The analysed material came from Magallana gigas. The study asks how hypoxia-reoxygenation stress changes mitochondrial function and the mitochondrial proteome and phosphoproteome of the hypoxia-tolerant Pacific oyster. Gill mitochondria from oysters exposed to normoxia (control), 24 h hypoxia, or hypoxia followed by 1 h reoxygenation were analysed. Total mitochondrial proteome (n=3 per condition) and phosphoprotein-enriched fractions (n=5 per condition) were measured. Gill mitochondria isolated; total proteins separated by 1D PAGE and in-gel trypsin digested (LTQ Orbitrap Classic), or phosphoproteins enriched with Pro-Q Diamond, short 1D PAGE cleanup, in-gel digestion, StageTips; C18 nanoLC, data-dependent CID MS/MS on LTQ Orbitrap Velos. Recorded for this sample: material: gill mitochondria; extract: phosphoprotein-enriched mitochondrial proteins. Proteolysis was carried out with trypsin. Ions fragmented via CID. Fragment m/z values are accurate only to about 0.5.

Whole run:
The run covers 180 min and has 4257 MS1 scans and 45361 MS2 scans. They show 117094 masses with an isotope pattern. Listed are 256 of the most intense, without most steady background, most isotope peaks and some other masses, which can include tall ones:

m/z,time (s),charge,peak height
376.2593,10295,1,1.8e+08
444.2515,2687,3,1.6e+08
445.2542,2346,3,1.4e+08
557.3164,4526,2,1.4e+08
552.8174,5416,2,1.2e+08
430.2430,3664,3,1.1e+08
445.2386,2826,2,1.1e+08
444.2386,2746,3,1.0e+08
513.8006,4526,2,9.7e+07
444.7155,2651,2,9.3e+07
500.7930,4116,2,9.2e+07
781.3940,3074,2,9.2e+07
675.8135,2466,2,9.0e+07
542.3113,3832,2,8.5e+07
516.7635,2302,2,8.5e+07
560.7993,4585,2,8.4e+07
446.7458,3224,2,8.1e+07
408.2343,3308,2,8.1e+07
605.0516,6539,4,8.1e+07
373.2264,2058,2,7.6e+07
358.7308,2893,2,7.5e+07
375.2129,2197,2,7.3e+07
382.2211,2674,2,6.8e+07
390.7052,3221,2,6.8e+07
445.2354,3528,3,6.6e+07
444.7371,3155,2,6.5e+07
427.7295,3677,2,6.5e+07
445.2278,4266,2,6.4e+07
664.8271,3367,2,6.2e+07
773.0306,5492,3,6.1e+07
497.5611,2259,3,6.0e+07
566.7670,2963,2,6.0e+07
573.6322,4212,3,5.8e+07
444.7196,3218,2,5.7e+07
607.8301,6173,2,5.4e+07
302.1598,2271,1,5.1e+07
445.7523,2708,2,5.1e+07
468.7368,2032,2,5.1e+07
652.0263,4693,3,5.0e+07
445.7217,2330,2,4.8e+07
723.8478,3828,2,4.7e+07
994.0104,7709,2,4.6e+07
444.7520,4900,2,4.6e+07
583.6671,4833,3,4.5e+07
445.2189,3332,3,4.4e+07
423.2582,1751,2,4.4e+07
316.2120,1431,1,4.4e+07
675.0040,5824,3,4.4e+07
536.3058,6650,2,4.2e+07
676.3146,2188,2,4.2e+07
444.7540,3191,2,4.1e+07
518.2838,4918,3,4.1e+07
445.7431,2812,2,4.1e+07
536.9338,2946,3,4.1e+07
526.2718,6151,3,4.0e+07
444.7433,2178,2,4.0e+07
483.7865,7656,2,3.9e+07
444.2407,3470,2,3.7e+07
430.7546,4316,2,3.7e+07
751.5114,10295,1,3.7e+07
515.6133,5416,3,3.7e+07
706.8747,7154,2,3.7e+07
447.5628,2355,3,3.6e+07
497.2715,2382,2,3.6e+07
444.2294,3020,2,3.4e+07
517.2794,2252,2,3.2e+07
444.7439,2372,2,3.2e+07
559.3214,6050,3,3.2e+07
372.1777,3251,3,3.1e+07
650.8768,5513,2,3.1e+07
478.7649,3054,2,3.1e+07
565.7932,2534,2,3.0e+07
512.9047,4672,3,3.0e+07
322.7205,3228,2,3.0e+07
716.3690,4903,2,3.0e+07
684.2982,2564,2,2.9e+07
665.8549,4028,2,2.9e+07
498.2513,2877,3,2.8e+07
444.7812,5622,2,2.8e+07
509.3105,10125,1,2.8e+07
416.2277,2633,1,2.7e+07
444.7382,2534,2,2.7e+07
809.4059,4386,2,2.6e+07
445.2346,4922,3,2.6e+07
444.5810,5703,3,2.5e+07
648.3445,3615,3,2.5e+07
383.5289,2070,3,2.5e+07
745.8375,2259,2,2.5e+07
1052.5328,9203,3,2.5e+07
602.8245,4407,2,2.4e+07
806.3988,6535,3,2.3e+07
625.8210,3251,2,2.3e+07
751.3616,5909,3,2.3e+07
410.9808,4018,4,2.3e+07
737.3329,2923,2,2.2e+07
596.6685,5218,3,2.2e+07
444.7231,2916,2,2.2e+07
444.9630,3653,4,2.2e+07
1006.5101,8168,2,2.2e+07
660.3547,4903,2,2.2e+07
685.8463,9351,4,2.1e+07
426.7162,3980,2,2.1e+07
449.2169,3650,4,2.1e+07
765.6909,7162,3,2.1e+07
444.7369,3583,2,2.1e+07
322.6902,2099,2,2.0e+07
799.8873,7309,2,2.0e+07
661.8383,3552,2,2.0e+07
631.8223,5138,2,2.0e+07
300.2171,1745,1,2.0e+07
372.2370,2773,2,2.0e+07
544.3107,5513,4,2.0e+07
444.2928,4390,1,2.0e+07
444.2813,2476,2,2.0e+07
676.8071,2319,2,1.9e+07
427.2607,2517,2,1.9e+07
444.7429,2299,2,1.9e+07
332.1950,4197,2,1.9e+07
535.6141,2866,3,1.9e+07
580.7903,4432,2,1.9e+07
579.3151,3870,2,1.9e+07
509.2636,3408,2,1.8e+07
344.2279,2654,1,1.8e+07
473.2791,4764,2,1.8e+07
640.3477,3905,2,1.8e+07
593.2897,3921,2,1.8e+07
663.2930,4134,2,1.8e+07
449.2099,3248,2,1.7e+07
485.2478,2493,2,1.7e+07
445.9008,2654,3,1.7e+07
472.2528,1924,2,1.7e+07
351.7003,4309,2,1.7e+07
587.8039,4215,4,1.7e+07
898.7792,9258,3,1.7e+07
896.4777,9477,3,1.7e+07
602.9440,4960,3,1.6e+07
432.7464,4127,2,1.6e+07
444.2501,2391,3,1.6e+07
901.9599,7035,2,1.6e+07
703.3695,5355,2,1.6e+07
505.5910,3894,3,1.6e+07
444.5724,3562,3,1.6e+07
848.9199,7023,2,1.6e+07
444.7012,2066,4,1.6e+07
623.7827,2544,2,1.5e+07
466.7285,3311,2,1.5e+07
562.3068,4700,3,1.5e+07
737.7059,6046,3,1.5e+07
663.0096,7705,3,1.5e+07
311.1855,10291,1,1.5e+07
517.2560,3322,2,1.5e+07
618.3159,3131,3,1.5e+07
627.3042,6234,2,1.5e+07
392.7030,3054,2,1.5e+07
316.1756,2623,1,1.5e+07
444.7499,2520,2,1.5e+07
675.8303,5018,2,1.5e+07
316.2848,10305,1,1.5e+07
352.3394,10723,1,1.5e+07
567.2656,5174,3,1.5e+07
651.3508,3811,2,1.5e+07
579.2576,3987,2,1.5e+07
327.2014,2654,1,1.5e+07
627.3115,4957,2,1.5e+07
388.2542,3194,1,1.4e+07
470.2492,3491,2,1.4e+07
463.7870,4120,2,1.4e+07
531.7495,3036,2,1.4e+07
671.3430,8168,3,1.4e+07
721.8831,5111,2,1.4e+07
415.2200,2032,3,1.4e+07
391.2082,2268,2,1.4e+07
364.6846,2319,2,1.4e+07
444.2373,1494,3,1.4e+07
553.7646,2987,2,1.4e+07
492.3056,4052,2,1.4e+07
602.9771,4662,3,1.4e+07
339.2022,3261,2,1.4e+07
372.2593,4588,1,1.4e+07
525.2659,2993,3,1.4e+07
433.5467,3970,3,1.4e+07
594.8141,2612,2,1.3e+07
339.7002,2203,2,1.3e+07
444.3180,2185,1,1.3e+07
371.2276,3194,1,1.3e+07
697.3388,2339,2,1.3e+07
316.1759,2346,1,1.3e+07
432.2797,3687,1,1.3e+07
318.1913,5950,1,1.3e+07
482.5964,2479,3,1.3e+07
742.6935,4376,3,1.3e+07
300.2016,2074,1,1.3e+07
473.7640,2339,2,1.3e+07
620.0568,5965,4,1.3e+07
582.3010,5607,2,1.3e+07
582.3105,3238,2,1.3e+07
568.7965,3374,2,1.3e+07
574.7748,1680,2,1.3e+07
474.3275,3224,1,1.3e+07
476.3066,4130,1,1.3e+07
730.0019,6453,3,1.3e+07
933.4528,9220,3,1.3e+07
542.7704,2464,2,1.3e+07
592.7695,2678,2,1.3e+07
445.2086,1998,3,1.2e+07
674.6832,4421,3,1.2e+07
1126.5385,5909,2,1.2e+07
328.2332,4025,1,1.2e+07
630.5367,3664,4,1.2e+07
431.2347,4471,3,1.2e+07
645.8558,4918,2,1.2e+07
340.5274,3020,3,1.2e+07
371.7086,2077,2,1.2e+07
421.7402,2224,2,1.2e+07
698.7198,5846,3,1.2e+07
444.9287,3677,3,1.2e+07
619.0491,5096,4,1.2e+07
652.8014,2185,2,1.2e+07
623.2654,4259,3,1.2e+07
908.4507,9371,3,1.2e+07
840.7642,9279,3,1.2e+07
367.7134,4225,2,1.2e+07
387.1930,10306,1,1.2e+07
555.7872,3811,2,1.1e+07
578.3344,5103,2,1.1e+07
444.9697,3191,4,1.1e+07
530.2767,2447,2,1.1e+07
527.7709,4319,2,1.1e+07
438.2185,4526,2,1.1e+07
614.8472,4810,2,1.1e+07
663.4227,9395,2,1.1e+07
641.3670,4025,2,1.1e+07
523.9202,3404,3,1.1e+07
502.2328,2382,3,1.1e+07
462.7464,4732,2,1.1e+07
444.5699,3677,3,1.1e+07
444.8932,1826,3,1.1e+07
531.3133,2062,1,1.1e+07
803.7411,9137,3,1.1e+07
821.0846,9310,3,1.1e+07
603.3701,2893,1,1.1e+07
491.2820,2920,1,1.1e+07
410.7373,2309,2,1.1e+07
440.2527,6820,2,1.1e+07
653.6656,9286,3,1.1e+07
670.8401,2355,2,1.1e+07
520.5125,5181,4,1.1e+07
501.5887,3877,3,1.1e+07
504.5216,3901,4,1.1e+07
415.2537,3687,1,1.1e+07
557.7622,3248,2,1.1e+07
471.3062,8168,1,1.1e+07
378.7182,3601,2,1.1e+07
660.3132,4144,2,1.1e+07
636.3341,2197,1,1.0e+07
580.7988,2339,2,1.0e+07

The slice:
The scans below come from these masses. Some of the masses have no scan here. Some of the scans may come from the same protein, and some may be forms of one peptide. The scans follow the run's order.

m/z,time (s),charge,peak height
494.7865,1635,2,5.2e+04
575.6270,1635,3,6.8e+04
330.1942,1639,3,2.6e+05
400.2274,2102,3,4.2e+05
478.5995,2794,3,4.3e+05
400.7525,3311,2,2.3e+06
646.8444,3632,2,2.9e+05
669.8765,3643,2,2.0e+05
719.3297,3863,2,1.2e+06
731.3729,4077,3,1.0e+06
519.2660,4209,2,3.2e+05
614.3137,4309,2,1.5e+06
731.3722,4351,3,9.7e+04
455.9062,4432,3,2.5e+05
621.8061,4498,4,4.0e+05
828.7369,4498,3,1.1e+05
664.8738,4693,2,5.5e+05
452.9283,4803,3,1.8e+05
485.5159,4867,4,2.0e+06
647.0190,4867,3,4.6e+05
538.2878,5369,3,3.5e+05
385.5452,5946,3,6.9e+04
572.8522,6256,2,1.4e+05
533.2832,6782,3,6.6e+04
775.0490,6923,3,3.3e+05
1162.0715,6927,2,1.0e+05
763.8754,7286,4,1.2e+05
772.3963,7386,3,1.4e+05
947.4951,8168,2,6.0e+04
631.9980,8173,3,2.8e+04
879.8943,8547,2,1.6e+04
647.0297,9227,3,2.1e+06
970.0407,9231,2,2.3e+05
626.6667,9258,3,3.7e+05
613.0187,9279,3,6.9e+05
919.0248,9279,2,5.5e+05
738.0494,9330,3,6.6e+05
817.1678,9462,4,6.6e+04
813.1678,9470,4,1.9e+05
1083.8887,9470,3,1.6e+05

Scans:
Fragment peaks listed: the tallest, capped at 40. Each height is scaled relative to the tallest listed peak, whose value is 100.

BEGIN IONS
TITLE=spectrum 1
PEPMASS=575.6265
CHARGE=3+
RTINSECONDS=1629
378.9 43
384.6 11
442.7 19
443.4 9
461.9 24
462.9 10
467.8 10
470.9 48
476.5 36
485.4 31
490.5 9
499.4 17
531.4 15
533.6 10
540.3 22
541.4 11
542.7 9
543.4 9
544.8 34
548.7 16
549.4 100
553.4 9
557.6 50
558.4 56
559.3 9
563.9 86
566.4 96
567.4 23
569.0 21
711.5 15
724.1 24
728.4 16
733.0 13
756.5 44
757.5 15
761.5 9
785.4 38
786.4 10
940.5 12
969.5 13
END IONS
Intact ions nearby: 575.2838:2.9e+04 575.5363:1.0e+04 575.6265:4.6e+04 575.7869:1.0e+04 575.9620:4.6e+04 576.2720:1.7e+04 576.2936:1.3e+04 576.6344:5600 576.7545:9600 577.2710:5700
Top candidate: IRQENSGPSPQNIER
Est. probability: 99%
Alternative assignments: none close
Assigned peaks: 470.9 y(8)++ | 756.5 y(6) | 378.9 y(6)++ | 785.4 b(7) | 476.5 b(9)-H2O++ | 485.4 b(9)++ | 461.9 y(8)-H2O++ | 499.4 y(9)++ | 728.4 b(6) or y(13)++ | 757.5 y(6) isotope | 711.5 b(13)++ | 531.4 y(4) | 969.5 b(9) | 940.5 y(8) | 786.4 b(7) isotope | 542.7 y(10)++

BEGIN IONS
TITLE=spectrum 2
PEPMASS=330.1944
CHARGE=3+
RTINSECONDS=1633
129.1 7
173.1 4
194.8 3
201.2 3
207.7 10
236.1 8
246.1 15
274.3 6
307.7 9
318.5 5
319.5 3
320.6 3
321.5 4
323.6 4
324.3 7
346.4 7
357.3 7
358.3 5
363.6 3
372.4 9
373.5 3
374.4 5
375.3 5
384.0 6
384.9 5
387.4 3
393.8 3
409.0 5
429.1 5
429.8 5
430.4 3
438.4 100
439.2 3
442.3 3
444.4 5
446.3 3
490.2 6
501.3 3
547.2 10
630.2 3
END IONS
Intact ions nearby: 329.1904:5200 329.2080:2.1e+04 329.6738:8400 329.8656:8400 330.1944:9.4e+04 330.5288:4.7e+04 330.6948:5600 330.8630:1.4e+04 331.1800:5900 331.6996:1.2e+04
Top candidate: IKSLGDEVK
Est. probability: 99%
Alternative assignments: none close
Assigned peaks: 438.4 y(8)++ | 246.1 y(2) | 547.2 y(5) | 372.4 b(7)++ | 307.7 b(6)++ | 490.2 y(4) | 274.3 y(5)++ | 442.3 b(4)

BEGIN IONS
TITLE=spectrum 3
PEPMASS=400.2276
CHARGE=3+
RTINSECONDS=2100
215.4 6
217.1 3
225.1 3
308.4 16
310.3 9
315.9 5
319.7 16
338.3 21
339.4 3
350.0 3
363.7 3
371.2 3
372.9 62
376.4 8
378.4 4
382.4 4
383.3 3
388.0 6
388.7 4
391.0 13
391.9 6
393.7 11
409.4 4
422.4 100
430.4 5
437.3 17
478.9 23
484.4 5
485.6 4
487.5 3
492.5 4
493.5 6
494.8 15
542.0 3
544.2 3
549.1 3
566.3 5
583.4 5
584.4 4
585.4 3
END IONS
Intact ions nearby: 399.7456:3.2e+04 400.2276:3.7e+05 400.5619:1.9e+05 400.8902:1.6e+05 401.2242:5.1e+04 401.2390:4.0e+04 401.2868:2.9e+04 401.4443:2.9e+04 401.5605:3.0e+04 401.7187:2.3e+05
Top candidate: ELIVEKGPGEK
Est. probability: 99%
Alternative assignments: none close
Assigned peaks: 422.4 y(8)++ | 372.9 y(7)++ | 478.9 y(9)++ | 338.3 b(3)-H2O | 437.3 b(4)-H2O | 308.4 y(6)++ | 319.7 y(9)+++ | 430.4 y(4)

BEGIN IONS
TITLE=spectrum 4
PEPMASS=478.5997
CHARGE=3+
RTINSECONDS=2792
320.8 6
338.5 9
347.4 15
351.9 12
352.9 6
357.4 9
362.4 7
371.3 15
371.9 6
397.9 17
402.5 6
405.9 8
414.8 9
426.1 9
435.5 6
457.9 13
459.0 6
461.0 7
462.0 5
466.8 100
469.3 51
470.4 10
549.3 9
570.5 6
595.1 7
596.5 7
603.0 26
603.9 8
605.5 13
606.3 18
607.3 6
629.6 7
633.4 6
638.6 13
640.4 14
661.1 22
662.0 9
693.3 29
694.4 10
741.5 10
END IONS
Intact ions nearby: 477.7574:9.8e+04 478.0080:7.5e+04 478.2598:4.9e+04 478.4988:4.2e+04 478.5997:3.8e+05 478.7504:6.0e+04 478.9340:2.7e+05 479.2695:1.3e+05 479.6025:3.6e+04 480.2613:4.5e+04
Top candidate: IGKVEITSGSDLSK
Est. probability: 99%
Alternative assignments: none close
Assigned peaks: 693.3 y(7) | 661.1 y(13)++ | 606.3 y(6) | 397.9 y(8)++ | 371.3 b(7)++ | 347.4 y(7)++ or y(3) | 640.4 b(6) | 741.5 b(7) | 694.4 y(7) isotope | 549.3 y(5) | 414.8 b(8)++ | 607.3 y(6) isotope | 320.8 b(6)++

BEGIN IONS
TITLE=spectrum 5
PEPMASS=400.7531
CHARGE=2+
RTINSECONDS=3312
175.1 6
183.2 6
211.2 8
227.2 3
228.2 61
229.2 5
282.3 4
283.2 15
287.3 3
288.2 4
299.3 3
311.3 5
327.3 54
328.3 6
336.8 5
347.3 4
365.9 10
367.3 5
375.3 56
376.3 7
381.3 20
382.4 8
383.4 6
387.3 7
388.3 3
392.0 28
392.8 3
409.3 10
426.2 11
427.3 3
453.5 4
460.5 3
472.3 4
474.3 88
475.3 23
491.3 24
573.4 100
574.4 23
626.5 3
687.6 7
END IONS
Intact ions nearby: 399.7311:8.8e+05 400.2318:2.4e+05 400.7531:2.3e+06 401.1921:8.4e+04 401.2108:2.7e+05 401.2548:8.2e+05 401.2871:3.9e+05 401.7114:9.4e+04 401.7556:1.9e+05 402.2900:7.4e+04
Top candidate: LNVVSLR
Est. probability: 99%
Alternative assignments: none close
Assigned peaks: 573.4 y(5) | 474.3 y(4) | 228.2 b(2) | 375.3 y(3) | 327.3 b(3) | 392.0 prec-H2O++ | 574.4 y(5) isotope | 475.3 y(4) isotope | 426.2 b(4) | 409.3 b(4)-NH3 | 211.2 b(2)-NH3 | 376.3 y(3) isotope | 687.6 y(6) | 175.1 y(1) | 288.2 y(2) | 626.5 b(6) | 287.3 y(5)++ | 427.3 b(4) isotope | 299.3 a(3)

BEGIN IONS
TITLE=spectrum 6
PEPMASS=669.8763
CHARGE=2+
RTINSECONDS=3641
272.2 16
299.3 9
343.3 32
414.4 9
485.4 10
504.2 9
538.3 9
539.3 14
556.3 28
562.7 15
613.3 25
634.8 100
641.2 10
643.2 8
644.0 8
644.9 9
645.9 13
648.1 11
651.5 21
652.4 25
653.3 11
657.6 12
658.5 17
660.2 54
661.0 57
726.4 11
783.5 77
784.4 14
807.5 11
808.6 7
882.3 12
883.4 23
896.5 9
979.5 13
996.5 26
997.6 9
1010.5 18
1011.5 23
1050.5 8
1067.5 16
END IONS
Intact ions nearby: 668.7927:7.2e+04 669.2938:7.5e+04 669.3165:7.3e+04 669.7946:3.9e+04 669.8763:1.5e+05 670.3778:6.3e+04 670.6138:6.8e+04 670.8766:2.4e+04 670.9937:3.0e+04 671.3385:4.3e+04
Top candidate: TLNNIGIQAAAPR
Est. probability: 99%
Alternative assignments: none close
Assigned peaks: 783.5 y(8) | 661.0 prec-H2O++ | 343.3 y(3) | 556.3 b(5) | 996.5 b(10) | 613.3 y(6) or b(6) | 1010.5 y(10) | 272.2 y(2) | 1067.5 b(11) | 562.7 y(11)++ | 784.4 y(8) isotope | 539.3 b(5)-NH3 | 979.5 b(10)-NH3 | 726.4 y(7) or b(7) | 485.4 y(5) | 538.3 b(5)-H2O | 896.5 y(9) | 997.6 b(10) isotope | 414.4 y(4) | 1050.5 b(11)-NH3

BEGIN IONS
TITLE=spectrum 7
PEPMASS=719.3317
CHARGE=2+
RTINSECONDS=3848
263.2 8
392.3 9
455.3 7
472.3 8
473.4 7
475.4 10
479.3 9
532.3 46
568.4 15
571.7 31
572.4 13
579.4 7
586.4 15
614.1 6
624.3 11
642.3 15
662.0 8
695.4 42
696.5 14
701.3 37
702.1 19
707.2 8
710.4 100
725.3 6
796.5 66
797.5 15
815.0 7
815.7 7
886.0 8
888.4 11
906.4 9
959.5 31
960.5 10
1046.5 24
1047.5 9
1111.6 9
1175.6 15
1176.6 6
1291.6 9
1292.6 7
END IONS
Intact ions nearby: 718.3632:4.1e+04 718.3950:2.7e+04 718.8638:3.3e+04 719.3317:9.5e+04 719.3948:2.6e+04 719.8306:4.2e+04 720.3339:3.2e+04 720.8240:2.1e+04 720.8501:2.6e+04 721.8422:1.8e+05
Top candidate: FDESYTYGTQVK
Est. probability: 99%
Alternative assignments: none close
Assigned peaks: 710.4 prec-H2O++ | 796.5 y(7) | 532.3 y(5) | 695.4 y(6) | 959.5 y(8) | 1046.5 y(9) | 797.5 y(7) isotope | 1175.6 y(10) | 642.3 b(5) | 696.5 y(6) isotope | 624.3 b(5)-H2O | 888.4 b(7)-H2O | 960.5 y(8) isotope | 475.4 y(4) | 1291.6 b(11) | 1047.5 y(9) isotope | 479.3 b(4) | 392.3 b(3) | 906.4 b(7) | 263.2 b(2) | 1292.6 b(11) isotope | 579.4 y(10)-H2O++ | 1176.6 y(10) isotope | 614.1 a(5) | 725.3 b(6)-H2O

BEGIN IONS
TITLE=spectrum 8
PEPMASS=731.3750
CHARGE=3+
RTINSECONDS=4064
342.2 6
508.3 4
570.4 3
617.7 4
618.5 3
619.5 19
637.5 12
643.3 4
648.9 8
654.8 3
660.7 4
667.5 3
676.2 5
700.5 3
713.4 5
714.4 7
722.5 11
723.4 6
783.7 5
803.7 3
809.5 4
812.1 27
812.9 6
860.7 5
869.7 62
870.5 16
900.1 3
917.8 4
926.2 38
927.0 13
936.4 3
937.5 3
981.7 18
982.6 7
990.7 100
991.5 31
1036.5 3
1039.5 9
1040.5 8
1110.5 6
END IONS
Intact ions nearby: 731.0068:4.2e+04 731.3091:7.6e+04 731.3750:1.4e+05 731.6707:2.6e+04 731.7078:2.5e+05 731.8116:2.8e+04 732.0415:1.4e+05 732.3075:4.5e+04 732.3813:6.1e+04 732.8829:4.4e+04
Top candidate: IVEIN(+0.98)GTNIGNENHQQVVGR
Est. probability: 65%
Alternative assignments: IVEINGTNIGN(+0.98)ENHQQVVGR (5%); IVEINGTNIGNEN(+0.98)HQQVVGR (5%); another sequence or form (25%)
Assigned peaks, assuming the first: 990.7 y(18)++ | 869.7 y(16)++ | 926.2 y(17)++ | 812.1 y(15)++ | 619.5 y(11)++ or b(12)-H2O++ | 342.2 b(3) | 783.7 y(14)++ | 570.4 b(5)

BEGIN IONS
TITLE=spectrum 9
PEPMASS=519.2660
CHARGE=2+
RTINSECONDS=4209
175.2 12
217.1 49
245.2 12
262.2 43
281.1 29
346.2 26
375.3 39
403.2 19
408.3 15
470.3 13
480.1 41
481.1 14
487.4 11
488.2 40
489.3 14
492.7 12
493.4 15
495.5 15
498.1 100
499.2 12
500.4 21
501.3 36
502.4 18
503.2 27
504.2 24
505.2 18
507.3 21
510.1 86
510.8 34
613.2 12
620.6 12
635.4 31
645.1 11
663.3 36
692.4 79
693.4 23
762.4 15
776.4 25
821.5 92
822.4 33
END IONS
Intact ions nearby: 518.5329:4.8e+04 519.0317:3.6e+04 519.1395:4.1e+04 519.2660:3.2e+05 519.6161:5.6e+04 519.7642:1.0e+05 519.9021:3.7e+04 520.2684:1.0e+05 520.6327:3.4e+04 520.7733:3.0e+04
Top candidate: TDEGIFISR
Est. probability: 99%
Alternative assignments: none close
Assigned peaks: 821.5 y(7) | 510.1 prec-H2O++ | 692.4 y(6) | 217.1 b(2) | 262.2 y(2) | 375.3 y(3) | 663.3 b(6) | 822.4 y(7) isotope | 635.4 y(5) | 346.2 b(3) | 776.4 b(7) | 693.4 y(6) isotope | 403.2 b(4) | 245.2 y(2)-NH3 | 175.2 y(1)

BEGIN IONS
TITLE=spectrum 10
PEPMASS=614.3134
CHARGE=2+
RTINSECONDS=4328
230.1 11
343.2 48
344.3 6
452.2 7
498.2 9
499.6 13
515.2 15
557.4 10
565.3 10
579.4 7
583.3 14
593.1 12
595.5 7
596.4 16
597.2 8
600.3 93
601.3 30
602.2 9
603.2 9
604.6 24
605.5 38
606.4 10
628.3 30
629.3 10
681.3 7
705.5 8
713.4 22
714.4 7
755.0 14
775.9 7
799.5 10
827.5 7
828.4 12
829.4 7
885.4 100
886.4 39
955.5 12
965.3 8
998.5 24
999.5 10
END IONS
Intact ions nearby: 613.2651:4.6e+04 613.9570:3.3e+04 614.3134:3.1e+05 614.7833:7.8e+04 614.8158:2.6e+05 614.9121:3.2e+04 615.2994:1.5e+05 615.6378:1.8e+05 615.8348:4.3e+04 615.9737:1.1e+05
Top candidate: NDIGDIPENIK
Est. probability: 99%
Alternative assignments: none close
Assigned peaks: 885.4 y(8) | 600.3 y(5) | 343.2 b(3) | 886.4 y(8) isotope | 605.5 prec-H2O++ | 628.3 b(6) | 601.3 y(5) isotope | 998.5 y(9) | 713.4 y(6) | 515.2 b(5) | 583.3 y(5)-NH3 | 828.4 y(7) | 230.1 b(2) | 999.5 y(9) isotope | 629.3 b(6) isotope | 557.4 y(10)++ | 498.2 b(5)-NH3 | 714.4 y(6) isotope | 829.4 y(7) isotope

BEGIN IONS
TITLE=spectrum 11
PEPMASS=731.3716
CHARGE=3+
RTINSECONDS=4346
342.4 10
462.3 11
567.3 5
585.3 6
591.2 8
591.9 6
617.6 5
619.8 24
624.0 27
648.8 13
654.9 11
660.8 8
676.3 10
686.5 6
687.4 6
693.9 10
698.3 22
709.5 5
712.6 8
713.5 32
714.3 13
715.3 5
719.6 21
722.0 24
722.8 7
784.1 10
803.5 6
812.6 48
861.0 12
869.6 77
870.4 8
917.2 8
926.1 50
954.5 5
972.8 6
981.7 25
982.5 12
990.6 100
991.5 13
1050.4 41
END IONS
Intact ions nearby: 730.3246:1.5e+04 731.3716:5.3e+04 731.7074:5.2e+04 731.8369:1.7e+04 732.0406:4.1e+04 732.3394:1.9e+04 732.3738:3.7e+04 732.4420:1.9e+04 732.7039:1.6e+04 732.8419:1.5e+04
Top candidate: IVEINGTNIGN(+0.98)ENHQQVVGR
Est. probability: 25%
Alternative assignments: IVEINGTNIGNEN(+0.98)HQQVVGR (20%); IVEINGTNIGNENHQ(+0.98)QVVGR (20%); IVEINGTNIGNENHQQ(+0.98)VVGR (20%); another sequence or form (15%)
Assigned peaks, assuming the first: 990.6 y(18)++ | 869.6 y(16)++ | 926.1 y(17)++ | 812.6 y(15)++ | 619.8 y(11)++ | 342.4 b(3) | 676.3 y(12)++ or b(13)-H2O++ | 693.9 y(19)+++ | 784.1 y(14)++ | 591.2 y(10)++ | 917.2 y(17)-H2O++ | 660.8 y(18)+++ | 803.5 y(15)-H2O++ | 686.5 y(6) | 709.5 b(7)-H2O | 954.5 b(9)

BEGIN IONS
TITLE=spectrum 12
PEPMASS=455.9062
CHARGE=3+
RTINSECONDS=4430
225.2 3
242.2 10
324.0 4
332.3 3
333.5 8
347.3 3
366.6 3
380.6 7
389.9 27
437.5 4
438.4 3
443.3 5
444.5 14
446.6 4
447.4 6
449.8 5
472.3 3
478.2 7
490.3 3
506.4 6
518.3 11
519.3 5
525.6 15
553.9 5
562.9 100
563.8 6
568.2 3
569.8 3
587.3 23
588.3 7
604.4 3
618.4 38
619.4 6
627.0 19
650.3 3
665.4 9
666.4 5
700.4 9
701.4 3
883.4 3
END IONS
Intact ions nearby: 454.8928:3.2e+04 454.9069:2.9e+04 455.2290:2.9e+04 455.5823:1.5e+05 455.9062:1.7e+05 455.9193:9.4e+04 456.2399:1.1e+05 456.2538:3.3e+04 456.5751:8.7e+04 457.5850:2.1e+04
Top candidate: LQLKEFEMAEK
Est. probability: 99%
Alternative assignments: none close
Assigned peaks: 562.9 y(9)++ | 627.0 y(10)++ | 444.5 b(7)++ | 242.2 b(2) or b(4)++ | 478.2 y(4) | 506.4 y(8)++ | 883.4 y(7) | 225.2 b(2)-NH3 | 347.3 y(3)

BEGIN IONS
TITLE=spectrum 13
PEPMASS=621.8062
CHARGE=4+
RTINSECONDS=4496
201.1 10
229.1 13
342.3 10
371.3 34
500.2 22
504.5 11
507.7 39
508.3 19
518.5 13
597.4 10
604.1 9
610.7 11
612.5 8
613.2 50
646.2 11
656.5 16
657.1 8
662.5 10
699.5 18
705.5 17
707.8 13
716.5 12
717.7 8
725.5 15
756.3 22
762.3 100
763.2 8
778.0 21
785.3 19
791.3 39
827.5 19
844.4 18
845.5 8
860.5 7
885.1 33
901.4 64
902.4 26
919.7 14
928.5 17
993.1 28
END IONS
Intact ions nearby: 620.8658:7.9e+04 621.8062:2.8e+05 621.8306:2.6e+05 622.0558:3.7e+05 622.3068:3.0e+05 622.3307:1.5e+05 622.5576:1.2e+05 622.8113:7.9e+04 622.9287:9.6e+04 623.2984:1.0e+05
Top candidate: LSYSVDRDVPDHAVVDSEEPVR
Est. probability: 90%
Alternative assignments: none close
Assigned peaks: 762.3 y(20)+++ | 901.4 y(16)-H2O++ | 791.3 y(21)+++ | 371.3 y(3) | 885.1 b(16)++ | 993.1 b(18)++ | 500.2 y(4) | 778.0 b(14)++ | 827.5 b(15)++ | 928.5 b(17)++ | 705.5 b(19)+++ | 725.5 y(13)++ | 919.7 b(17)-H2O++ | 518.5 b(9)++ | 707.8 y(19)+++ | 716.5 y(6) | 201.1 b(2) | 662.5 b(18)+++ | 612.5 y(5)-NH3

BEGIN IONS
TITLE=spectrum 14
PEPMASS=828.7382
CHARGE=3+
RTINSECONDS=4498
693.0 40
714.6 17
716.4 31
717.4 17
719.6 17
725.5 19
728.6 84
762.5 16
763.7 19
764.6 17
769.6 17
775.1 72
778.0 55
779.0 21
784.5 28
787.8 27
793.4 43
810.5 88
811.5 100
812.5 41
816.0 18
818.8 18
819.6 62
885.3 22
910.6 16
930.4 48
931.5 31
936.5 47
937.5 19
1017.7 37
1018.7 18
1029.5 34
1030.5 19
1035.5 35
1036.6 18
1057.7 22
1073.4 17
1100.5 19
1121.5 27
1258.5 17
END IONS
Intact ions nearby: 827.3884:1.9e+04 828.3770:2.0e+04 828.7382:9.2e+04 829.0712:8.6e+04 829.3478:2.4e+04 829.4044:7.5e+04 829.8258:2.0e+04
Same neutral mass as scan 13, at another charge and at about the same time. Shared peaks include scan 13's b(14)++, b(16)++, y(6) and y(13)++.
Top candidate: LSYSVDRDVPDHAVVDSEEPVR
Est. probability: 90%
Alternative assignments: none close
Assigned peaks: 728.6 b(13)++ | 775.1 y(14)++ | 778.0 b(14)++ | 930.4 y(8) | 936.5 b(8) | 693.0 b(12)++ | 1017.7 y(18)++ | 1035.5 b(9) | 1029.5 y(9) | 931.5 y(8) isotope | 716.4 y(6) | 885.3 b(16)++ | 1057.7 b(19)++ | 725.5 y(13)++ | 1100.5 y(10) | 937.5 b(8) isotope | 1030.5 y(9) isotope | 1036.6 b(9) isotope | 717.4 y(6) isotope | 910.6 y(16)++

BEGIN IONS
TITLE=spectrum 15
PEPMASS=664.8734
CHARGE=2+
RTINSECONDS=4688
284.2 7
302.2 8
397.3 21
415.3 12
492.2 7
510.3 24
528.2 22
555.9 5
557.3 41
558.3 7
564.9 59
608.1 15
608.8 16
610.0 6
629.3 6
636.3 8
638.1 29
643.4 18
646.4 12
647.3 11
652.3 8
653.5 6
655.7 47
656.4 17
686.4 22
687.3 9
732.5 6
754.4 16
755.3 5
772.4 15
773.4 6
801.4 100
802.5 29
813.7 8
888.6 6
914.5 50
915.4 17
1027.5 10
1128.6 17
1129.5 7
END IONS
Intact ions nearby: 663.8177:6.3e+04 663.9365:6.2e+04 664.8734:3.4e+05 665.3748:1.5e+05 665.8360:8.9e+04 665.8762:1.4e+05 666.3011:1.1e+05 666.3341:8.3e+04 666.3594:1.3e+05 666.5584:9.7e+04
Top candidate: TVTLIDEPATIR
Est. probability: 99%
Alternative assignments: none close
Assigned peaks: 801.4 y(7) | 564.9 y(10)++ | 914.5 y(8) | 655.7 prec-H2O++ | 557.3 y(5) | 802.5 y(7) isotope | 510.3 b(5)-H2O | 686.4 y(6) | 528.2 b(5) | 397.3 b(4)-H2O | 643.4 b(6) | 1128.6 y(10) | 915.4 y(8) isotope | 754.4 b(7)-H2O | 772.4 b(7) | 415.3 b(4) | 1027.5 y(9) | 687.3 y(6) isotope | 302.2 b(3) | 558.3 y(5) isotope | 284.2 b(3)-H2O | 1129.5 y(10) isotope | 773.4 b(7) isotope | 755.3 b(7)-H2O isotope | 555.9 y(10)-H2O++

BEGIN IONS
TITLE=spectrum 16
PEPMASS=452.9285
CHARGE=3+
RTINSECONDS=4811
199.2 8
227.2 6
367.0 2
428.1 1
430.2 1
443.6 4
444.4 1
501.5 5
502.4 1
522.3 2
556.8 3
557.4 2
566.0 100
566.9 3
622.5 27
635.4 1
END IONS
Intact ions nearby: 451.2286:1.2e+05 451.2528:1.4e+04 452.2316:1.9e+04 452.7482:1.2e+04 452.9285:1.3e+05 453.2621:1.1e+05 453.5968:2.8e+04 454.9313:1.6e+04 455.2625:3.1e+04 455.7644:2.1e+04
Top candidate: LLEDREVELLK
Est. probability: 99%
Alternative assignments: none close
Assigned peaks: 566.0 y(9)++ | 622.5 y(10)++ | 199.2 a(2) | 227.2 b(2) | 501.5 y(8)++ | 556.8 y(9)-H2O++

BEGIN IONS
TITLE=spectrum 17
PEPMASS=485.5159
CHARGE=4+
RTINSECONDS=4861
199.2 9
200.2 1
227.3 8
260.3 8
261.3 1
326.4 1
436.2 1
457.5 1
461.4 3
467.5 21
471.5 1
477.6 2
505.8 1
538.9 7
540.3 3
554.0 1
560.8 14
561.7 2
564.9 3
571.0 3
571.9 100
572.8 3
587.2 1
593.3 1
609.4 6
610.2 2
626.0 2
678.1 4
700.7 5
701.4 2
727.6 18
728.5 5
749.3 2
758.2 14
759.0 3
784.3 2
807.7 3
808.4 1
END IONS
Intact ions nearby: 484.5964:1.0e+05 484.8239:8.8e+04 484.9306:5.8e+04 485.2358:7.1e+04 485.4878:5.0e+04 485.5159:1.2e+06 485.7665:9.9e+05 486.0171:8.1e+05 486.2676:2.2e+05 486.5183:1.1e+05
Top candidate: LLVVDPETDKYYKDIK
Est. probability: 90%
Alternative assignments: none close
Assigned peaks: 571.9 y(14)+++ | 467.5 y(11)+++ | 560.8 b(14)+++ | 758.2 y(12)++ | 199.2 a(2) | 227.3 b(2) | 260.3 y(2) | 538.9 y(13)+++ | 700.7 y(11)++ | 807.7 y(13)++ | 540.3 b(5)

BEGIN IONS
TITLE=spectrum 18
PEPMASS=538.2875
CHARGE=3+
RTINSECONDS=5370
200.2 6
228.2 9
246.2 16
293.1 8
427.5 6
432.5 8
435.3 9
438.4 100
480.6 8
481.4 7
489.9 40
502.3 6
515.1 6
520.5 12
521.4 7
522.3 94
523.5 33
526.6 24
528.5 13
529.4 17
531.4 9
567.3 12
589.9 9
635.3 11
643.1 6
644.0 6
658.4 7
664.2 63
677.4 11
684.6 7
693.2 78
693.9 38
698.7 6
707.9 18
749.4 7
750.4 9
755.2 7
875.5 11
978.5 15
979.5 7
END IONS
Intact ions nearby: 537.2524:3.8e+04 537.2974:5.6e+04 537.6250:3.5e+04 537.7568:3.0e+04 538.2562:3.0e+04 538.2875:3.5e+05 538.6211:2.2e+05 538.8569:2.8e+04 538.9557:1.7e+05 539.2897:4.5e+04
Top candidate: NLTHLGLNDISLM(+15.99)R
Est. probability: 99%
Alternative assignments: none close
Assigned peaks: 522.3 y(4) | 693.2 y(12)++ | 489.9 b(9)++ | 523.5 y(4) isotope | 978.5 b(9) | 635.3 y(5) | 589.9 b(11)++ | 750.4 y(6) | 228.2 b(2) | 435.3 y(3) | 979.5 b(9) isotope | 749.4 b(7) | 200.2 a(2) | 643.1 y(11)++

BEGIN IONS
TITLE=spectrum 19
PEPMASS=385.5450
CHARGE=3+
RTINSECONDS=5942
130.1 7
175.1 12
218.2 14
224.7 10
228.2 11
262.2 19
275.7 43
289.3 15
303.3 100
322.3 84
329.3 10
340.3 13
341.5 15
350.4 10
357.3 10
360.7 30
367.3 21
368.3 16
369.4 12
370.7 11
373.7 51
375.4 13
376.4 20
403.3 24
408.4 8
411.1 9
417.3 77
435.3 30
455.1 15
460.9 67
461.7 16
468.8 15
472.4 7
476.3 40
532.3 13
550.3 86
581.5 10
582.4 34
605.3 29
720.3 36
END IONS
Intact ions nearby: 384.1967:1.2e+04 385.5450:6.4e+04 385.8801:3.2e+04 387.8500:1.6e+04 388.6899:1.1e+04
Top candidate: KVTFEDLFR
Est. probability: 99%
Alternative assignments: none close
Assigned peaks: 303.3 b(5)++ | 550.3 y(4) | 322.3 y(2) | 417.3 b(7)++ or y(3)-H2O | 275.7 y(4)++ | 476.3 b(4) | 720.3 b(6) | 360.7 b(6)++ | 435.3 y(3) | 605.3 b(5) | 218.2 y(3)++ | 532.3 y(4)-H2O | 340.3 y(5)++ | 175.1 y(1) | 228.2 b(2) | 329.3 b(3) | 408.4 b(7)-H2O++

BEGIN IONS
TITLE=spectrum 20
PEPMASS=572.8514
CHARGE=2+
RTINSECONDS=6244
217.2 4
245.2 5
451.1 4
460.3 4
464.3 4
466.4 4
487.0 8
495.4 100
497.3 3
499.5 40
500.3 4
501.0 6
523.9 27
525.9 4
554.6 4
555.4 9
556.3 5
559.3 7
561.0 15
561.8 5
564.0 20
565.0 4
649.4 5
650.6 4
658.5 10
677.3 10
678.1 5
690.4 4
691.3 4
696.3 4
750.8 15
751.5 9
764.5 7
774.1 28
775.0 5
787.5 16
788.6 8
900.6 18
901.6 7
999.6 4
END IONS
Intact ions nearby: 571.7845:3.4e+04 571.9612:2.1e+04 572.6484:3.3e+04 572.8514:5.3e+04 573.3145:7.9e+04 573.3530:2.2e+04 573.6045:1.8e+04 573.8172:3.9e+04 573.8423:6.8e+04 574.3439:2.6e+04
Top candidate: FPIEVVTIVK
Est. probability: 99%
Alternative assignments: none close
Assigned peaks: 499.5 y(9)++ | 564.0 prec-H2O++ | 900.6 y(8) | 787.5 y(7) | 658.5 y(6) | 788.6 y(7) isotope | 901.6 y(8) isotope | 559.3 y(5) | 245.2 b(2) | 217.2 a(2) | 460.3 y(4)

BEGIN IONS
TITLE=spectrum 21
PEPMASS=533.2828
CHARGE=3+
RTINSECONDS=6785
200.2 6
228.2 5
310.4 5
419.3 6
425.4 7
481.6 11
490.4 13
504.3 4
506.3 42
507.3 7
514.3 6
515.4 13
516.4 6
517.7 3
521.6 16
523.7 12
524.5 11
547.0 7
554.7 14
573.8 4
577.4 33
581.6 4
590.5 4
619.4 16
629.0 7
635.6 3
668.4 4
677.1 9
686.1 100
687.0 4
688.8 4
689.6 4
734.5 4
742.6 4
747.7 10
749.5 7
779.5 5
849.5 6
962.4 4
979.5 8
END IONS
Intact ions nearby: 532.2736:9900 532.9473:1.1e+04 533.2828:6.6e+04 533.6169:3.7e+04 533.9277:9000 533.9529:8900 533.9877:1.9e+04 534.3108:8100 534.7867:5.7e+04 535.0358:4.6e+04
Relative to scan 18, the neutral mass is about 15.01 Da lighter. The peaks in common include that scan's b(2) and b(7). Moved by the same mass, divided by the ion's charge: that scan's y(11)++ to 635.6, y(12)++ to 686.1.
Top candidate: NLTHLGLN(+0.98)DISLMR
Est. probability: 98%
Alternative assignments: none close
Assigned peaks: 686.1 y(12)++ | 506.3 y(4) | 619.4 y(5) | 490.4 b(9)++ | 481.6 b(9)-H2O++ or y(8)++ | 677.1 y(12)-H2O++ | 979.5 b(9) | 425.4 y(7)++ | 547.0 b(10)++ | 749.5 b(7) | 507.3 y(4) isotope | 419.3 y(3) | 849.5 y(7) | 200.2 a(2) | 228.2 b(2) | 310.4 y(5)++ | 742.6 y(13)++ | 590.5 b(11)++ | 734.5 y(6) | 635.6 y(11)++

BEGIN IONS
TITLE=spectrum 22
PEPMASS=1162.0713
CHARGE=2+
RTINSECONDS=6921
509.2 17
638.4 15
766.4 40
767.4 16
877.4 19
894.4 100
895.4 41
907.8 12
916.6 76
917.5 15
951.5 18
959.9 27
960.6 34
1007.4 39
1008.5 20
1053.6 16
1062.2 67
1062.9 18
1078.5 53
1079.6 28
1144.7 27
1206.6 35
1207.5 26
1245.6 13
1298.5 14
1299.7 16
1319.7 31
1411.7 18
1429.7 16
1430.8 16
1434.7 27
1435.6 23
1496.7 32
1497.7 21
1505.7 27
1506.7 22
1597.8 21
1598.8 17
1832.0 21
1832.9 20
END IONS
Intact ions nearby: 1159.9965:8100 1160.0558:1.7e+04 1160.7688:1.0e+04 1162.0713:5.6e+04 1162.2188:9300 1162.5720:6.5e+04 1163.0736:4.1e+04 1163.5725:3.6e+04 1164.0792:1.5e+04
Top candidate: SIGFSPTQADLQAIQQEYGNR
Est. probability: 99%
Alternative assignments: none close
Assigned peaks: 894.4 y(7) | 916.6 y(16)++ | 1062.2 y(19)++ | 1078.5 y(9) | 895.4 y(7) isotope | 766.4 y(6) | 1007.4 y(8) | 1206.6 y(10) | 1319.7 y(11) | 1079.6 y(9) isotope | 959.9 y(17)++ | 1505.7 y(13) | 1434.7 y(12) | 1207.5 y(10) isotope | 1435.6 y(12) isotope | 1506.7 y(13) isotope | 1832.0 y(16) | 1832.9 y(16) isotope | 1008.5 y(8) isotope | 877.4 y(7)-NH3 | 1411.7 b(14)-H2O | 509.2 y(4) | 1429.7 b(14) | 1299.7 b(13)-NH3 | 767.4 y(6) isotope | 1430.8 b(14) isotope | 638.4 y(5) | 1245.6 b(12)

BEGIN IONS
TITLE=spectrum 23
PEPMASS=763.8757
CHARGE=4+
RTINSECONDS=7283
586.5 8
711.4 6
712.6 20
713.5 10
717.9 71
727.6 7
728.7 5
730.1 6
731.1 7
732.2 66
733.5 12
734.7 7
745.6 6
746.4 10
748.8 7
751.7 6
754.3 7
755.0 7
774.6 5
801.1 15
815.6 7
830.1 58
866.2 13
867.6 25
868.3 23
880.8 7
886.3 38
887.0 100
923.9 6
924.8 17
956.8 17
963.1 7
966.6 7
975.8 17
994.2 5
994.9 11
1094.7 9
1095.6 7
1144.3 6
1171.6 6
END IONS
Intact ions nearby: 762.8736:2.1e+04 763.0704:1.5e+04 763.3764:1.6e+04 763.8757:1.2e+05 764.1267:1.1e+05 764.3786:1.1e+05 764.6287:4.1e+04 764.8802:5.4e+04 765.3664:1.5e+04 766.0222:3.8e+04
Top candidate: AGGPLGLSIVGGSDHSSHPFGMEEPGVFVSK
Est. probability: 99%
Alternative assignments: none close
Assigned peaks: 830.1 y(24)+++ | 886.3 y(26)+++ | 868.3 y(16)++ | 712.6 y(13)++ | 975.8 y(29)+++ | 956.8 y(28)+++ or b(21)-H2O++ | 733.5 y(7) | 994.9 y(30)+++ | 1094.7 y(21)++ | 1144.3 y(22)++ | 994.2 y(18)++

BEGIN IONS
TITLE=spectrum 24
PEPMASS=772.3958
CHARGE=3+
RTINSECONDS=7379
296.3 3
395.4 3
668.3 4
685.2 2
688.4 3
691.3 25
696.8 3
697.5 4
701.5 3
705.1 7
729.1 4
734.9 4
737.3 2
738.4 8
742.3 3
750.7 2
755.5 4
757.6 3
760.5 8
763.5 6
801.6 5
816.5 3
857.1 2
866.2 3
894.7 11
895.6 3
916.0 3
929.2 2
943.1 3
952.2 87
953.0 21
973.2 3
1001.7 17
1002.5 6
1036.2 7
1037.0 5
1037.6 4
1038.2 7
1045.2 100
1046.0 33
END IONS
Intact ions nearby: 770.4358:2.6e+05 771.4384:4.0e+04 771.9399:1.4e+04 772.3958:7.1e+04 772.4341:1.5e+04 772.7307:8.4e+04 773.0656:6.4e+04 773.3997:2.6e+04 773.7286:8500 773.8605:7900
Top candidate: LLSVN(+0.98)GESLVGADHYDAVDVLK
Est. probability: 40%
Alternative assignments: another sequence or form (60%)
Assigned peaks: 1045.2 y(20)++ | 952.2 y(18)++ | 691.3 y(20)-H2O+++ | 1001.7 y(19)++ | 894.7 y(17)++ | 701.5 y(13)++ | 866.2 y(16)++ | 296.3 b(3)-H2O

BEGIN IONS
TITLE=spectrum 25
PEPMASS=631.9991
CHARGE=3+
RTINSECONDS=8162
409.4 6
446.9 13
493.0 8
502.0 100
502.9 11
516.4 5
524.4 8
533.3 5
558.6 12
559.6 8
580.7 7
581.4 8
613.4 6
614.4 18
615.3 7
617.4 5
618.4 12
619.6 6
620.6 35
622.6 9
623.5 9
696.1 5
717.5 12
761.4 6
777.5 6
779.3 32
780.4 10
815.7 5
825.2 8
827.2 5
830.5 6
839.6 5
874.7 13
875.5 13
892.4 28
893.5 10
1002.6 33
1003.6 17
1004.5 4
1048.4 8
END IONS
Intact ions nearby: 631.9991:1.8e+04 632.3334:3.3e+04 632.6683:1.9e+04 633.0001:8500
Top candidate: ENM(+15.99)IQFLPQSMSLLVK
Est. probability: 90%
Alternative assignments: none close
Assigned peaks: 502.0 y(9)++ | 1002.6 y(9) | 779.3 b(6) | 892.4 b(7) | 614.4 b(5)-H2O | 1003.6 y(9) isotope | 446.9 b(7)++ | 558.6 y(10)++ | 893.5 b(7) isotope | 780.4 b(6) isotope | 761.4 b(6)-H2O | 777.5 y(7) | 696.1 y(12)++

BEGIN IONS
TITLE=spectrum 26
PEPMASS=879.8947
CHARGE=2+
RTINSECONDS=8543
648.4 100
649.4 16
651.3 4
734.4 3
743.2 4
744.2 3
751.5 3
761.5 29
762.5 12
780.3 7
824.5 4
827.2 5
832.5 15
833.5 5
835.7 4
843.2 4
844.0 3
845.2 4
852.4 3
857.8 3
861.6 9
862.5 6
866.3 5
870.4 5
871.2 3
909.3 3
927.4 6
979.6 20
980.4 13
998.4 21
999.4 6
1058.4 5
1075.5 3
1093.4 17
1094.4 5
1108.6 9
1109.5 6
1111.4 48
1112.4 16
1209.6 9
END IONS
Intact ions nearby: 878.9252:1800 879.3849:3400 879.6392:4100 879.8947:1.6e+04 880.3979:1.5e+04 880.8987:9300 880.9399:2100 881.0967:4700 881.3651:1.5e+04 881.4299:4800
Top candidate: DDGDFTEFALPEQFK
Est. probability: 90%
Alternative assignments: none close
Assigned peaks: 648.4 y(5) | 1111.4 b(10) | 761.5 y(6) | 998.4 b(9) | 979.6 y(8) | 1093.4 b(10)-H2O | 649.4 y(5) isotope | 1112.4 b(10) isotope | 832.5 y(7) | 762.5 y(6) isotope | 1108.6 y(9) | 1209.6 y(10) | 780.3 b(7) | 999.4 b(9) isotope | 927.4 b(8) | 1109.5 y(9) isotope | 1094.4 b(10)-H2O isotope | 833.5 y(7) isotope | 651.3 b(6) | 909.3 b(8)-H2O

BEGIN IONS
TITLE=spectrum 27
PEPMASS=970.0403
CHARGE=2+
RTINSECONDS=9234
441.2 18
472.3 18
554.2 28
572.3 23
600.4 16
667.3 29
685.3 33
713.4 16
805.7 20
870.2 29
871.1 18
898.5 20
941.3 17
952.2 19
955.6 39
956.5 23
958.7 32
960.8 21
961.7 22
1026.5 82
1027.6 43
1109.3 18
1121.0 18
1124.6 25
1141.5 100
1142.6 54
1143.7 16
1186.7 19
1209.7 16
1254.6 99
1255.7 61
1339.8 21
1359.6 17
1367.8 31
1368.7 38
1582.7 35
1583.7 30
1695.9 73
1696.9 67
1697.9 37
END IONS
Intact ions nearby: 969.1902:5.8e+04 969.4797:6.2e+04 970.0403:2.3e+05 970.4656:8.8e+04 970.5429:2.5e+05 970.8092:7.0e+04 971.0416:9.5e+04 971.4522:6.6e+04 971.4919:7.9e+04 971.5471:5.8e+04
Top candidate: SLEELLLDANQLKDLPK
Est. probability: 99%
Alternative assignments: none close
Assigned peaks: 1141.5 y(10) | 1254.6 y(11) | 1026.5 y(9) | 1695.9 b(15) | 1696.9 b(15) isotope | 1255.7 y(11) isotope | 1142.6 y(10) isotope | 1027.6 y(9) isotope | 955.6 y(8) | 1582.7 b(14) | 685.3 b(6) | 1367.8 y(12) | 1583.7 b(14) isotope | 667.3 b(6)-H2O | 870.2 y(15)++ | 554.2 b(5)-H2O | 1124.6 y(10)-NH3 | 572.3 b(5) | 956.5 y(8) isotope | 960.8 prec-H2O++ | 1339.8 b(12) | 805.7 y(14)++ | 441.2 b(4)-H2O | 472.3 y(4) | 713.4 y(6) | 1209.7 b(11)-NH3 | 600.4 y(5)

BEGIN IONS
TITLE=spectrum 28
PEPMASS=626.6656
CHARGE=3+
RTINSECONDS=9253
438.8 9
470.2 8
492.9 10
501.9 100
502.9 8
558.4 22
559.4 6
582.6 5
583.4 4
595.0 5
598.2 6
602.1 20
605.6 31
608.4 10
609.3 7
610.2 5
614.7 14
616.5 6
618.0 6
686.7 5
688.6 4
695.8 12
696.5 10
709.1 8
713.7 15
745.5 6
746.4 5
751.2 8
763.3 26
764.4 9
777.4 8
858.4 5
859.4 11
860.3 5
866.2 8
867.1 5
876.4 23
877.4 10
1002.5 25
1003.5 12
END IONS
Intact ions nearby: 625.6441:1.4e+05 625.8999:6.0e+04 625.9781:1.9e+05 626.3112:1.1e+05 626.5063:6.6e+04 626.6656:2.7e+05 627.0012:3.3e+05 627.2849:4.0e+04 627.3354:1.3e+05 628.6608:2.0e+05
Relative to scan 25, this peptide measures about 16.00 Da lighter. Recurring here: that scan's y(7), y(9), y(9)++, y(10)++ and y(12)++. Shifted by that mass, divided by the ion's charge: that scan's b(6) to 763.3, b(7) to 876.4, b(7)++ to 438.8.
Top candidate: ENMIQFLPQSMSLLVK
Est. probability: 90%
Alternative assignments: none close
Assigned peaks: 501.9 y(9)++ | 763.3 b(6) | 1002.5 y(9) | 876.4 b(7) | 558.4 y(10)++ | 695.8 y(12)++ | 1003.5 y(9) isotope | 859.4 b(7)-NH3 | 877.4 b(7) isotope | 492.9 y(9)-H2O++ | 438.8 b(7)++ | 764.4 b(6) isotope | 777.4 y(7) | 470.2 b(4)-H2O | 598.2 b(5)-H2O | 858.4 b(7)-H2O | 595.0 b(10)++ | 860.3 b(7)-NH3 isotope

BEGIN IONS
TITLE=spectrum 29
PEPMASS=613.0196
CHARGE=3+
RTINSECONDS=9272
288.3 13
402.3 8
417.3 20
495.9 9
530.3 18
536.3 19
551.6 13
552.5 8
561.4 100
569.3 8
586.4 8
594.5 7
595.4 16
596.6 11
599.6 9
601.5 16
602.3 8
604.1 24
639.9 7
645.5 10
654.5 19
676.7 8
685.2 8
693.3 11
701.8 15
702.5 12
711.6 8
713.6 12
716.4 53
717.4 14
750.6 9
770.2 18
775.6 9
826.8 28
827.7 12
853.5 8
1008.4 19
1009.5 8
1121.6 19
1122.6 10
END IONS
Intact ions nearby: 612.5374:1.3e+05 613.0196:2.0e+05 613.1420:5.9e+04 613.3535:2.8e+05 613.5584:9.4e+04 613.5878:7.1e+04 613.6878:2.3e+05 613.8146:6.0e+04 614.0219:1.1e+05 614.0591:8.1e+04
Top candidate: LPPDIGSLTNLVSLELR
Est. probability: 90%
Alternative assignments: none close
Assigned peaks: 561.4 b(11)++ | 716.4 y(6) | 417.3 y(3) | 1008.4 b(10) | 536.3 b(5) | 654.5 b(13)++ | 1121.6 b(11) | 530.3 y(4) | 717.4 y(6) isotope | 288.3 y(2) | 1122.6 b(11) isotope | 645.5 b(13)-H2O++ | 495.9 b(10)-H2O++ | 775.6 b(15)++ | 1009.5 b(10) isotope | 853.5 y(16)-H2O++

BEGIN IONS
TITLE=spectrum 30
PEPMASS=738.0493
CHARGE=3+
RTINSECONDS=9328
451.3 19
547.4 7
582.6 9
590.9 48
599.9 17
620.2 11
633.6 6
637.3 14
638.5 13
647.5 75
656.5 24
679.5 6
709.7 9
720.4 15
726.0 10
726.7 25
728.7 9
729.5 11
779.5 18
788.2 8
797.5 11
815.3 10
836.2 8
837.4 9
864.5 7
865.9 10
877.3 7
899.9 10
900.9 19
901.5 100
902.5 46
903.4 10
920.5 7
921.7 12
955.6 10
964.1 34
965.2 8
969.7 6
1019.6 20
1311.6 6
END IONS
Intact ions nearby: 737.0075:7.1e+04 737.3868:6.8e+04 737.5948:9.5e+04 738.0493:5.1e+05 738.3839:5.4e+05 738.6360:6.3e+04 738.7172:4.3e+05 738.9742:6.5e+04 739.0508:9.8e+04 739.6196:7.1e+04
Top candidate: QFNHLSAIAESLPALC(+57.02)WVR
Est. probability: 90%
Alternative assignments: none close
Assigned peaks: 901.5 y(7) | 647.5 b(12)-H2O++ | 590.9 b(11)-H2O++ | 902.5 y(7) isotope | 656.5 b(12)++ | 1019.6 b(18)++ | 451.3 y(7)++ | 599.9 b(11)++ | 620.2 y(4) | 788.2 b(15)-H2O++ | 547.4 b(10)-H2O++ | 877.3 b(16)++ | 1311.6 b(12)

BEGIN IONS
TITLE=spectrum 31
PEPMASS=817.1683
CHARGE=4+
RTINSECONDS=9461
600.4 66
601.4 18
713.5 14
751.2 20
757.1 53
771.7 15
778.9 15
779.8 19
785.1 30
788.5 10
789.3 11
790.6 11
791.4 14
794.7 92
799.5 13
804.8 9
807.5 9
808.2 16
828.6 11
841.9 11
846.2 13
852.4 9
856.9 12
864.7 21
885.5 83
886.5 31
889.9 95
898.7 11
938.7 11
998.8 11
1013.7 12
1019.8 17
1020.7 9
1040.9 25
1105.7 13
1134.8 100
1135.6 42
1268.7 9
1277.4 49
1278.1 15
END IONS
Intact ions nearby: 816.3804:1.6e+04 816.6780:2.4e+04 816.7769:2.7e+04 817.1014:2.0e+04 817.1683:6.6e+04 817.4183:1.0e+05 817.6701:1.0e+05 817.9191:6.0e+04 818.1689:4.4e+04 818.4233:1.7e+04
Top candidate: LPPEVANLVNLM(+15.99)EMDISRNDIGDIPENIK
Est. probability: 35%
Alternative assignments: LPPEVANLVNLMEM(+15.99)DISRNDIGDIPENIK (25%); another sequence or form (40%)
Assigned peaks, assuming the first: 1134.8 b(20)++ | 885.5 y(8) | 600.4 y(5) | 1277.4 b(23)++ | 886.5 y(8) isotope | 601.4 y(5) isotope | 713.5 y(6) | 898.7 b(16)++ | 998.8 y(9) | 828.6 y(7) | 841.9 b(15)++

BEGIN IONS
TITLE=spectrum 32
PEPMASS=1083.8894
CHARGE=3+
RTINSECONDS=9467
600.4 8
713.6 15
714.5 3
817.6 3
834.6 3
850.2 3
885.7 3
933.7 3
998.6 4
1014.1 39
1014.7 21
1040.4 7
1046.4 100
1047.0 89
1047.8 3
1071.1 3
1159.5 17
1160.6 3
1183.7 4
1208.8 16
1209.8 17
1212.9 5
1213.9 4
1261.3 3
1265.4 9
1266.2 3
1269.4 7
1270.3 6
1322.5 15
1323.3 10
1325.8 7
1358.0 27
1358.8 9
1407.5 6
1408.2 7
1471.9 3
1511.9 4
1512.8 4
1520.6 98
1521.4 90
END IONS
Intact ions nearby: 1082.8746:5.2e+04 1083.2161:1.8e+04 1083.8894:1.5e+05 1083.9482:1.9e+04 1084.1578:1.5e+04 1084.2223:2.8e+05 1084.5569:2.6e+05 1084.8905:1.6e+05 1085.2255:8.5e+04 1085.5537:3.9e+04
Relative to scan 10, the neutral mass is about 2022.03 Da heavier. The peaks in common include scan 10's y(5), y(6), y(8) and y(9).
Top candidate: LPPEVANLVNLMEMDISRNDIGDIPENIK
Est. probability: 99%
Alternative assignments: none close
Assigned peaks: 1046.4 y(28)+++ | 1520.6 y(27)++ | 1014.1 y(27)+++ | 1358.0 y(24)++ | 1159.5 y(20)++ | 1209.8 y(11)-H2O | 1208.8 y(21)++ | 713.6 y(6) | 1322.5 y(23)++ | 1265.4 y(22)++ | 600.4 y(5) | 1269.4 b(23)++ | 1325.8 b(24)++ | 1407.5 y(25)++ | 998.6 y(9) | 714.5 y(6) isotope | 1471.9 y(26)++ | 850.2 y(15)++ | 933.7 b(9) | 817.6 b(8)-NH3 | 834.6 b(8) | 885.7 y(8)

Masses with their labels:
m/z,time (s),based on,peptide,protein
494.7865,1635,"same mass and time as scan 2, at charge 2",IKSLGDEVK,Na(+)/H(+) exchange regulatory cofactor NHE-RF1 (K1RDG2)
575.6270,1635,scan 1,IRQENSGPSPQNIER,Vitellogenin (A0A8W8LNZ3)
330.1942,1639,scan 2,IKSLGDEVK,Na(+)/H(+) exchange regulatory cofactor NHE-RF1 (K1RDG2)
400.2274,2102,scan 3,ELIVEKGPGEK,Protein lap4 (K1QIL3)
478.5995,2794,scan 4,IGKVEITSGSDLSK,"28S ribosomal protein S28, mitochondrial (A0A8W8NEB6)"
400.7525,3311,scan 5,LNVVSLR,Protein lap4 (K1QIL3)
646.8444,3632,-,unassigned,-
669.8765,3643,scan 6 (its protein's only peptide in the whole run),TLNNIGIQAAAPR,Uncharacterized protein (K1PIF9) (rests on one peptide)
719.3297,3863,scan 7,FDESYTYGTQVK,"28S ribosomal protein S28, mitochondrial (A0A8W8NEB6)"
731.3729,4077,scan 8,IVEIN(+0.98)GTNIGNENHQQVVGR (uncertain),"Na(+)/H(+) exchange regulatory cofactor NHE-RF1 (K1RDG2), if the peptide is right"
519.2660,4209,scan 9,TDEGIFISR,Protein lap4 (K1QIL3)
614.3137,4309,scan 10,NDIGDIPENIK,Protein lap4 (K1QIL3)
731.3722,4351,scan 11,IVEINGTNIGN(+0.98)ENHQQVVGR (site uncertain),Na(+)/H(+) exchange regulatory cofactor NHE-RF1 (K1RDG2)
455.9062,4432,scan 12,LQLKEFEMAEK,"28S ribosomal protein S28, mitochondrial (A0A8W8NEB6)"
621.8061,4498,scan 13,LSYSVDRDVPDHAVVDSEEPVR,Protein lap4 (K1QIL3)
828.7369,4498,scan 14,LSYSVDRDVPDHAVVDSEEPVR,Protein lap4 (K1QIL3)
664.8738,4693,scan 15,TVTLIDEPATIR,Protein lap4 (K1QIL3)
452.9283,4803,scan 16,LLEDREVELLK,"28S ribosomal protein S28, mitochondrial (A0A8W8NEB6)"
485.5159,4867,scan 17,LLVVDPETDKYYKDIK,Na(+)/H(+) exchange regulatory cofactor NHE-RF1 (K1RDG2)
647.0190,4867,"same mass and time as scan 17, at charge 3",LLVVDPETDKYYKDIK,Na(+)/H(+) exchange regulatory cofactor NHE-RF1 (K1RDG2)
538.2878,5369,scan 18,NLTHLGLNDISLM(+15.99)R,Protein lap4 (K1QIL3)
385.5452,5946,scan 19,KVTFEDLFR,"28S ribosomal protein S28, mitochondrial (A0A8W8NEB6)"
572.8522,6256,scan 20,FPIEVVTIVK,Protein lap4 (K1QIL3)
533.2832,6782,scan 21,NLTHLGLN(+0.98)DISLMR,Protein lap4 (K1QIL3)
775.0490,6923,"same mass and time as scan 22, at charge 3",SIGFSPTQADLQAIQQEYGNR,Sulfhydryl light chain (A0A8W8I9X7)
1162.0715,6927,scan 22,SIGFSPTQADLQAIQQEYGNR,Sulfhydryl light chain (A0A8W8I9X7)
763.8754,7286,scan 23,AGGPLGLSIVGGSDHSSHPFGMEEPGVFVSK,Protein lap4 (K1QIL3)
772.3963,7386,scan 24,LLSVN(+0.98)GESLVGADHYDAVDVLK (only a guess),"Protein lap4 (K1QIL3), if the peptide is right"
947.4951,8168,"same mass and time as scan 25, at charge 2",ENM(+15.99)IQFLPQSMSLLVK,Protein lap4 (K1QIL3)
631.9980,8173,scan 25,ENM(+15.99)IQFLPQSMSLLVK,Protein lap4 (K1QIL3)
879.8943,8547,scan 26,DDGDFTEFALPEQFK,Adenylyl cyclase-associated protein (K1QI97)
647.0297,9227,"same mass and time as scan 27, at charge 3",SLEELLLDANQLKDLPK,Protein lap4 (K1QIL3)
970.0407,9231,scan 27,SLEELLLDANQLKDLPK,Protein lap4 (K1QIL3)
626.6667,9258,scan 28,ENMIQFLPQSMSLLVK,Protein lap4 (K1QIL3)
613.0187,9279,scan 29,LPPDIGSLTNLVSLELR,Protein lap4 (K1QIL3)
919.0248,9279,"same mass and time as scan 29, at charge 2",LPPDIGSLTNLVSLELR,Protein lap4 (K1QIL3)
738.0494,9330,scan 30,QFNHLSAIAESLPALC(+57.02)WVR,Adenylyl cyclase-associated protein (K1QI97)
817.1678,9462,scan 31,LPPEVANLVNLM(+15.99)EMDISRNDIGDIPENIK (only a guess),"Protein lap4 (K1QIL3), if the peptide is right"
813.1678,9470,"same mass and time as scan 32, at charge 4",LPPEVANLVNLMEMDISRNDIGDIPENIK,Protein lap4 (K1QIL3)
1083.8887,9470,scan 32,LPPEVANLVNLMEMDISRNDIGDIPENIK,Protein lap4 (K1QIL3)

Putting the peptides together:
- Scans 2, 11 and 17: 3 peptides of Na(+)/H(+) exchange regulatory cofactor NHE-RF1 (CGI_10018985, K1RDG2, Magallana gigas). These scans cover residues 55-99 of its 413 residues. Scan 8 may belong here too.
- Scans 3, 5, 9, 10, 13, 14, 15, 18, 20, 21, 23, 25, 27, 28, 29 and 32: 13 peptides of Protein lap4 (CGI_10025025, K1QIL3, Magallana gigas). These scans cover residues 38-54, 75-103, 130-176, 338-344, 443-464, 558-569, 1197-1237, 1297-1307 and 1327-1335 of its 1780 residues. Scans 24 and 31 may belong here too.
- Scans 4, 7, 12, 16 and 19: 5 peptides of 28S ribosomal protein S28, mitochondrial (A0A8W8NEB6, Magallana gigas). These scans cover residues 37-47, 50-63, 65-73 and 135-157 of its 194 residues.
- Scans 26 and 30: 2 peptides of Adenylyl cyclase-associated protein (CGI_10022483, K1QI97, Magallana gigas). These scans cover residues 243-261 and 588-602 of its 618 residues.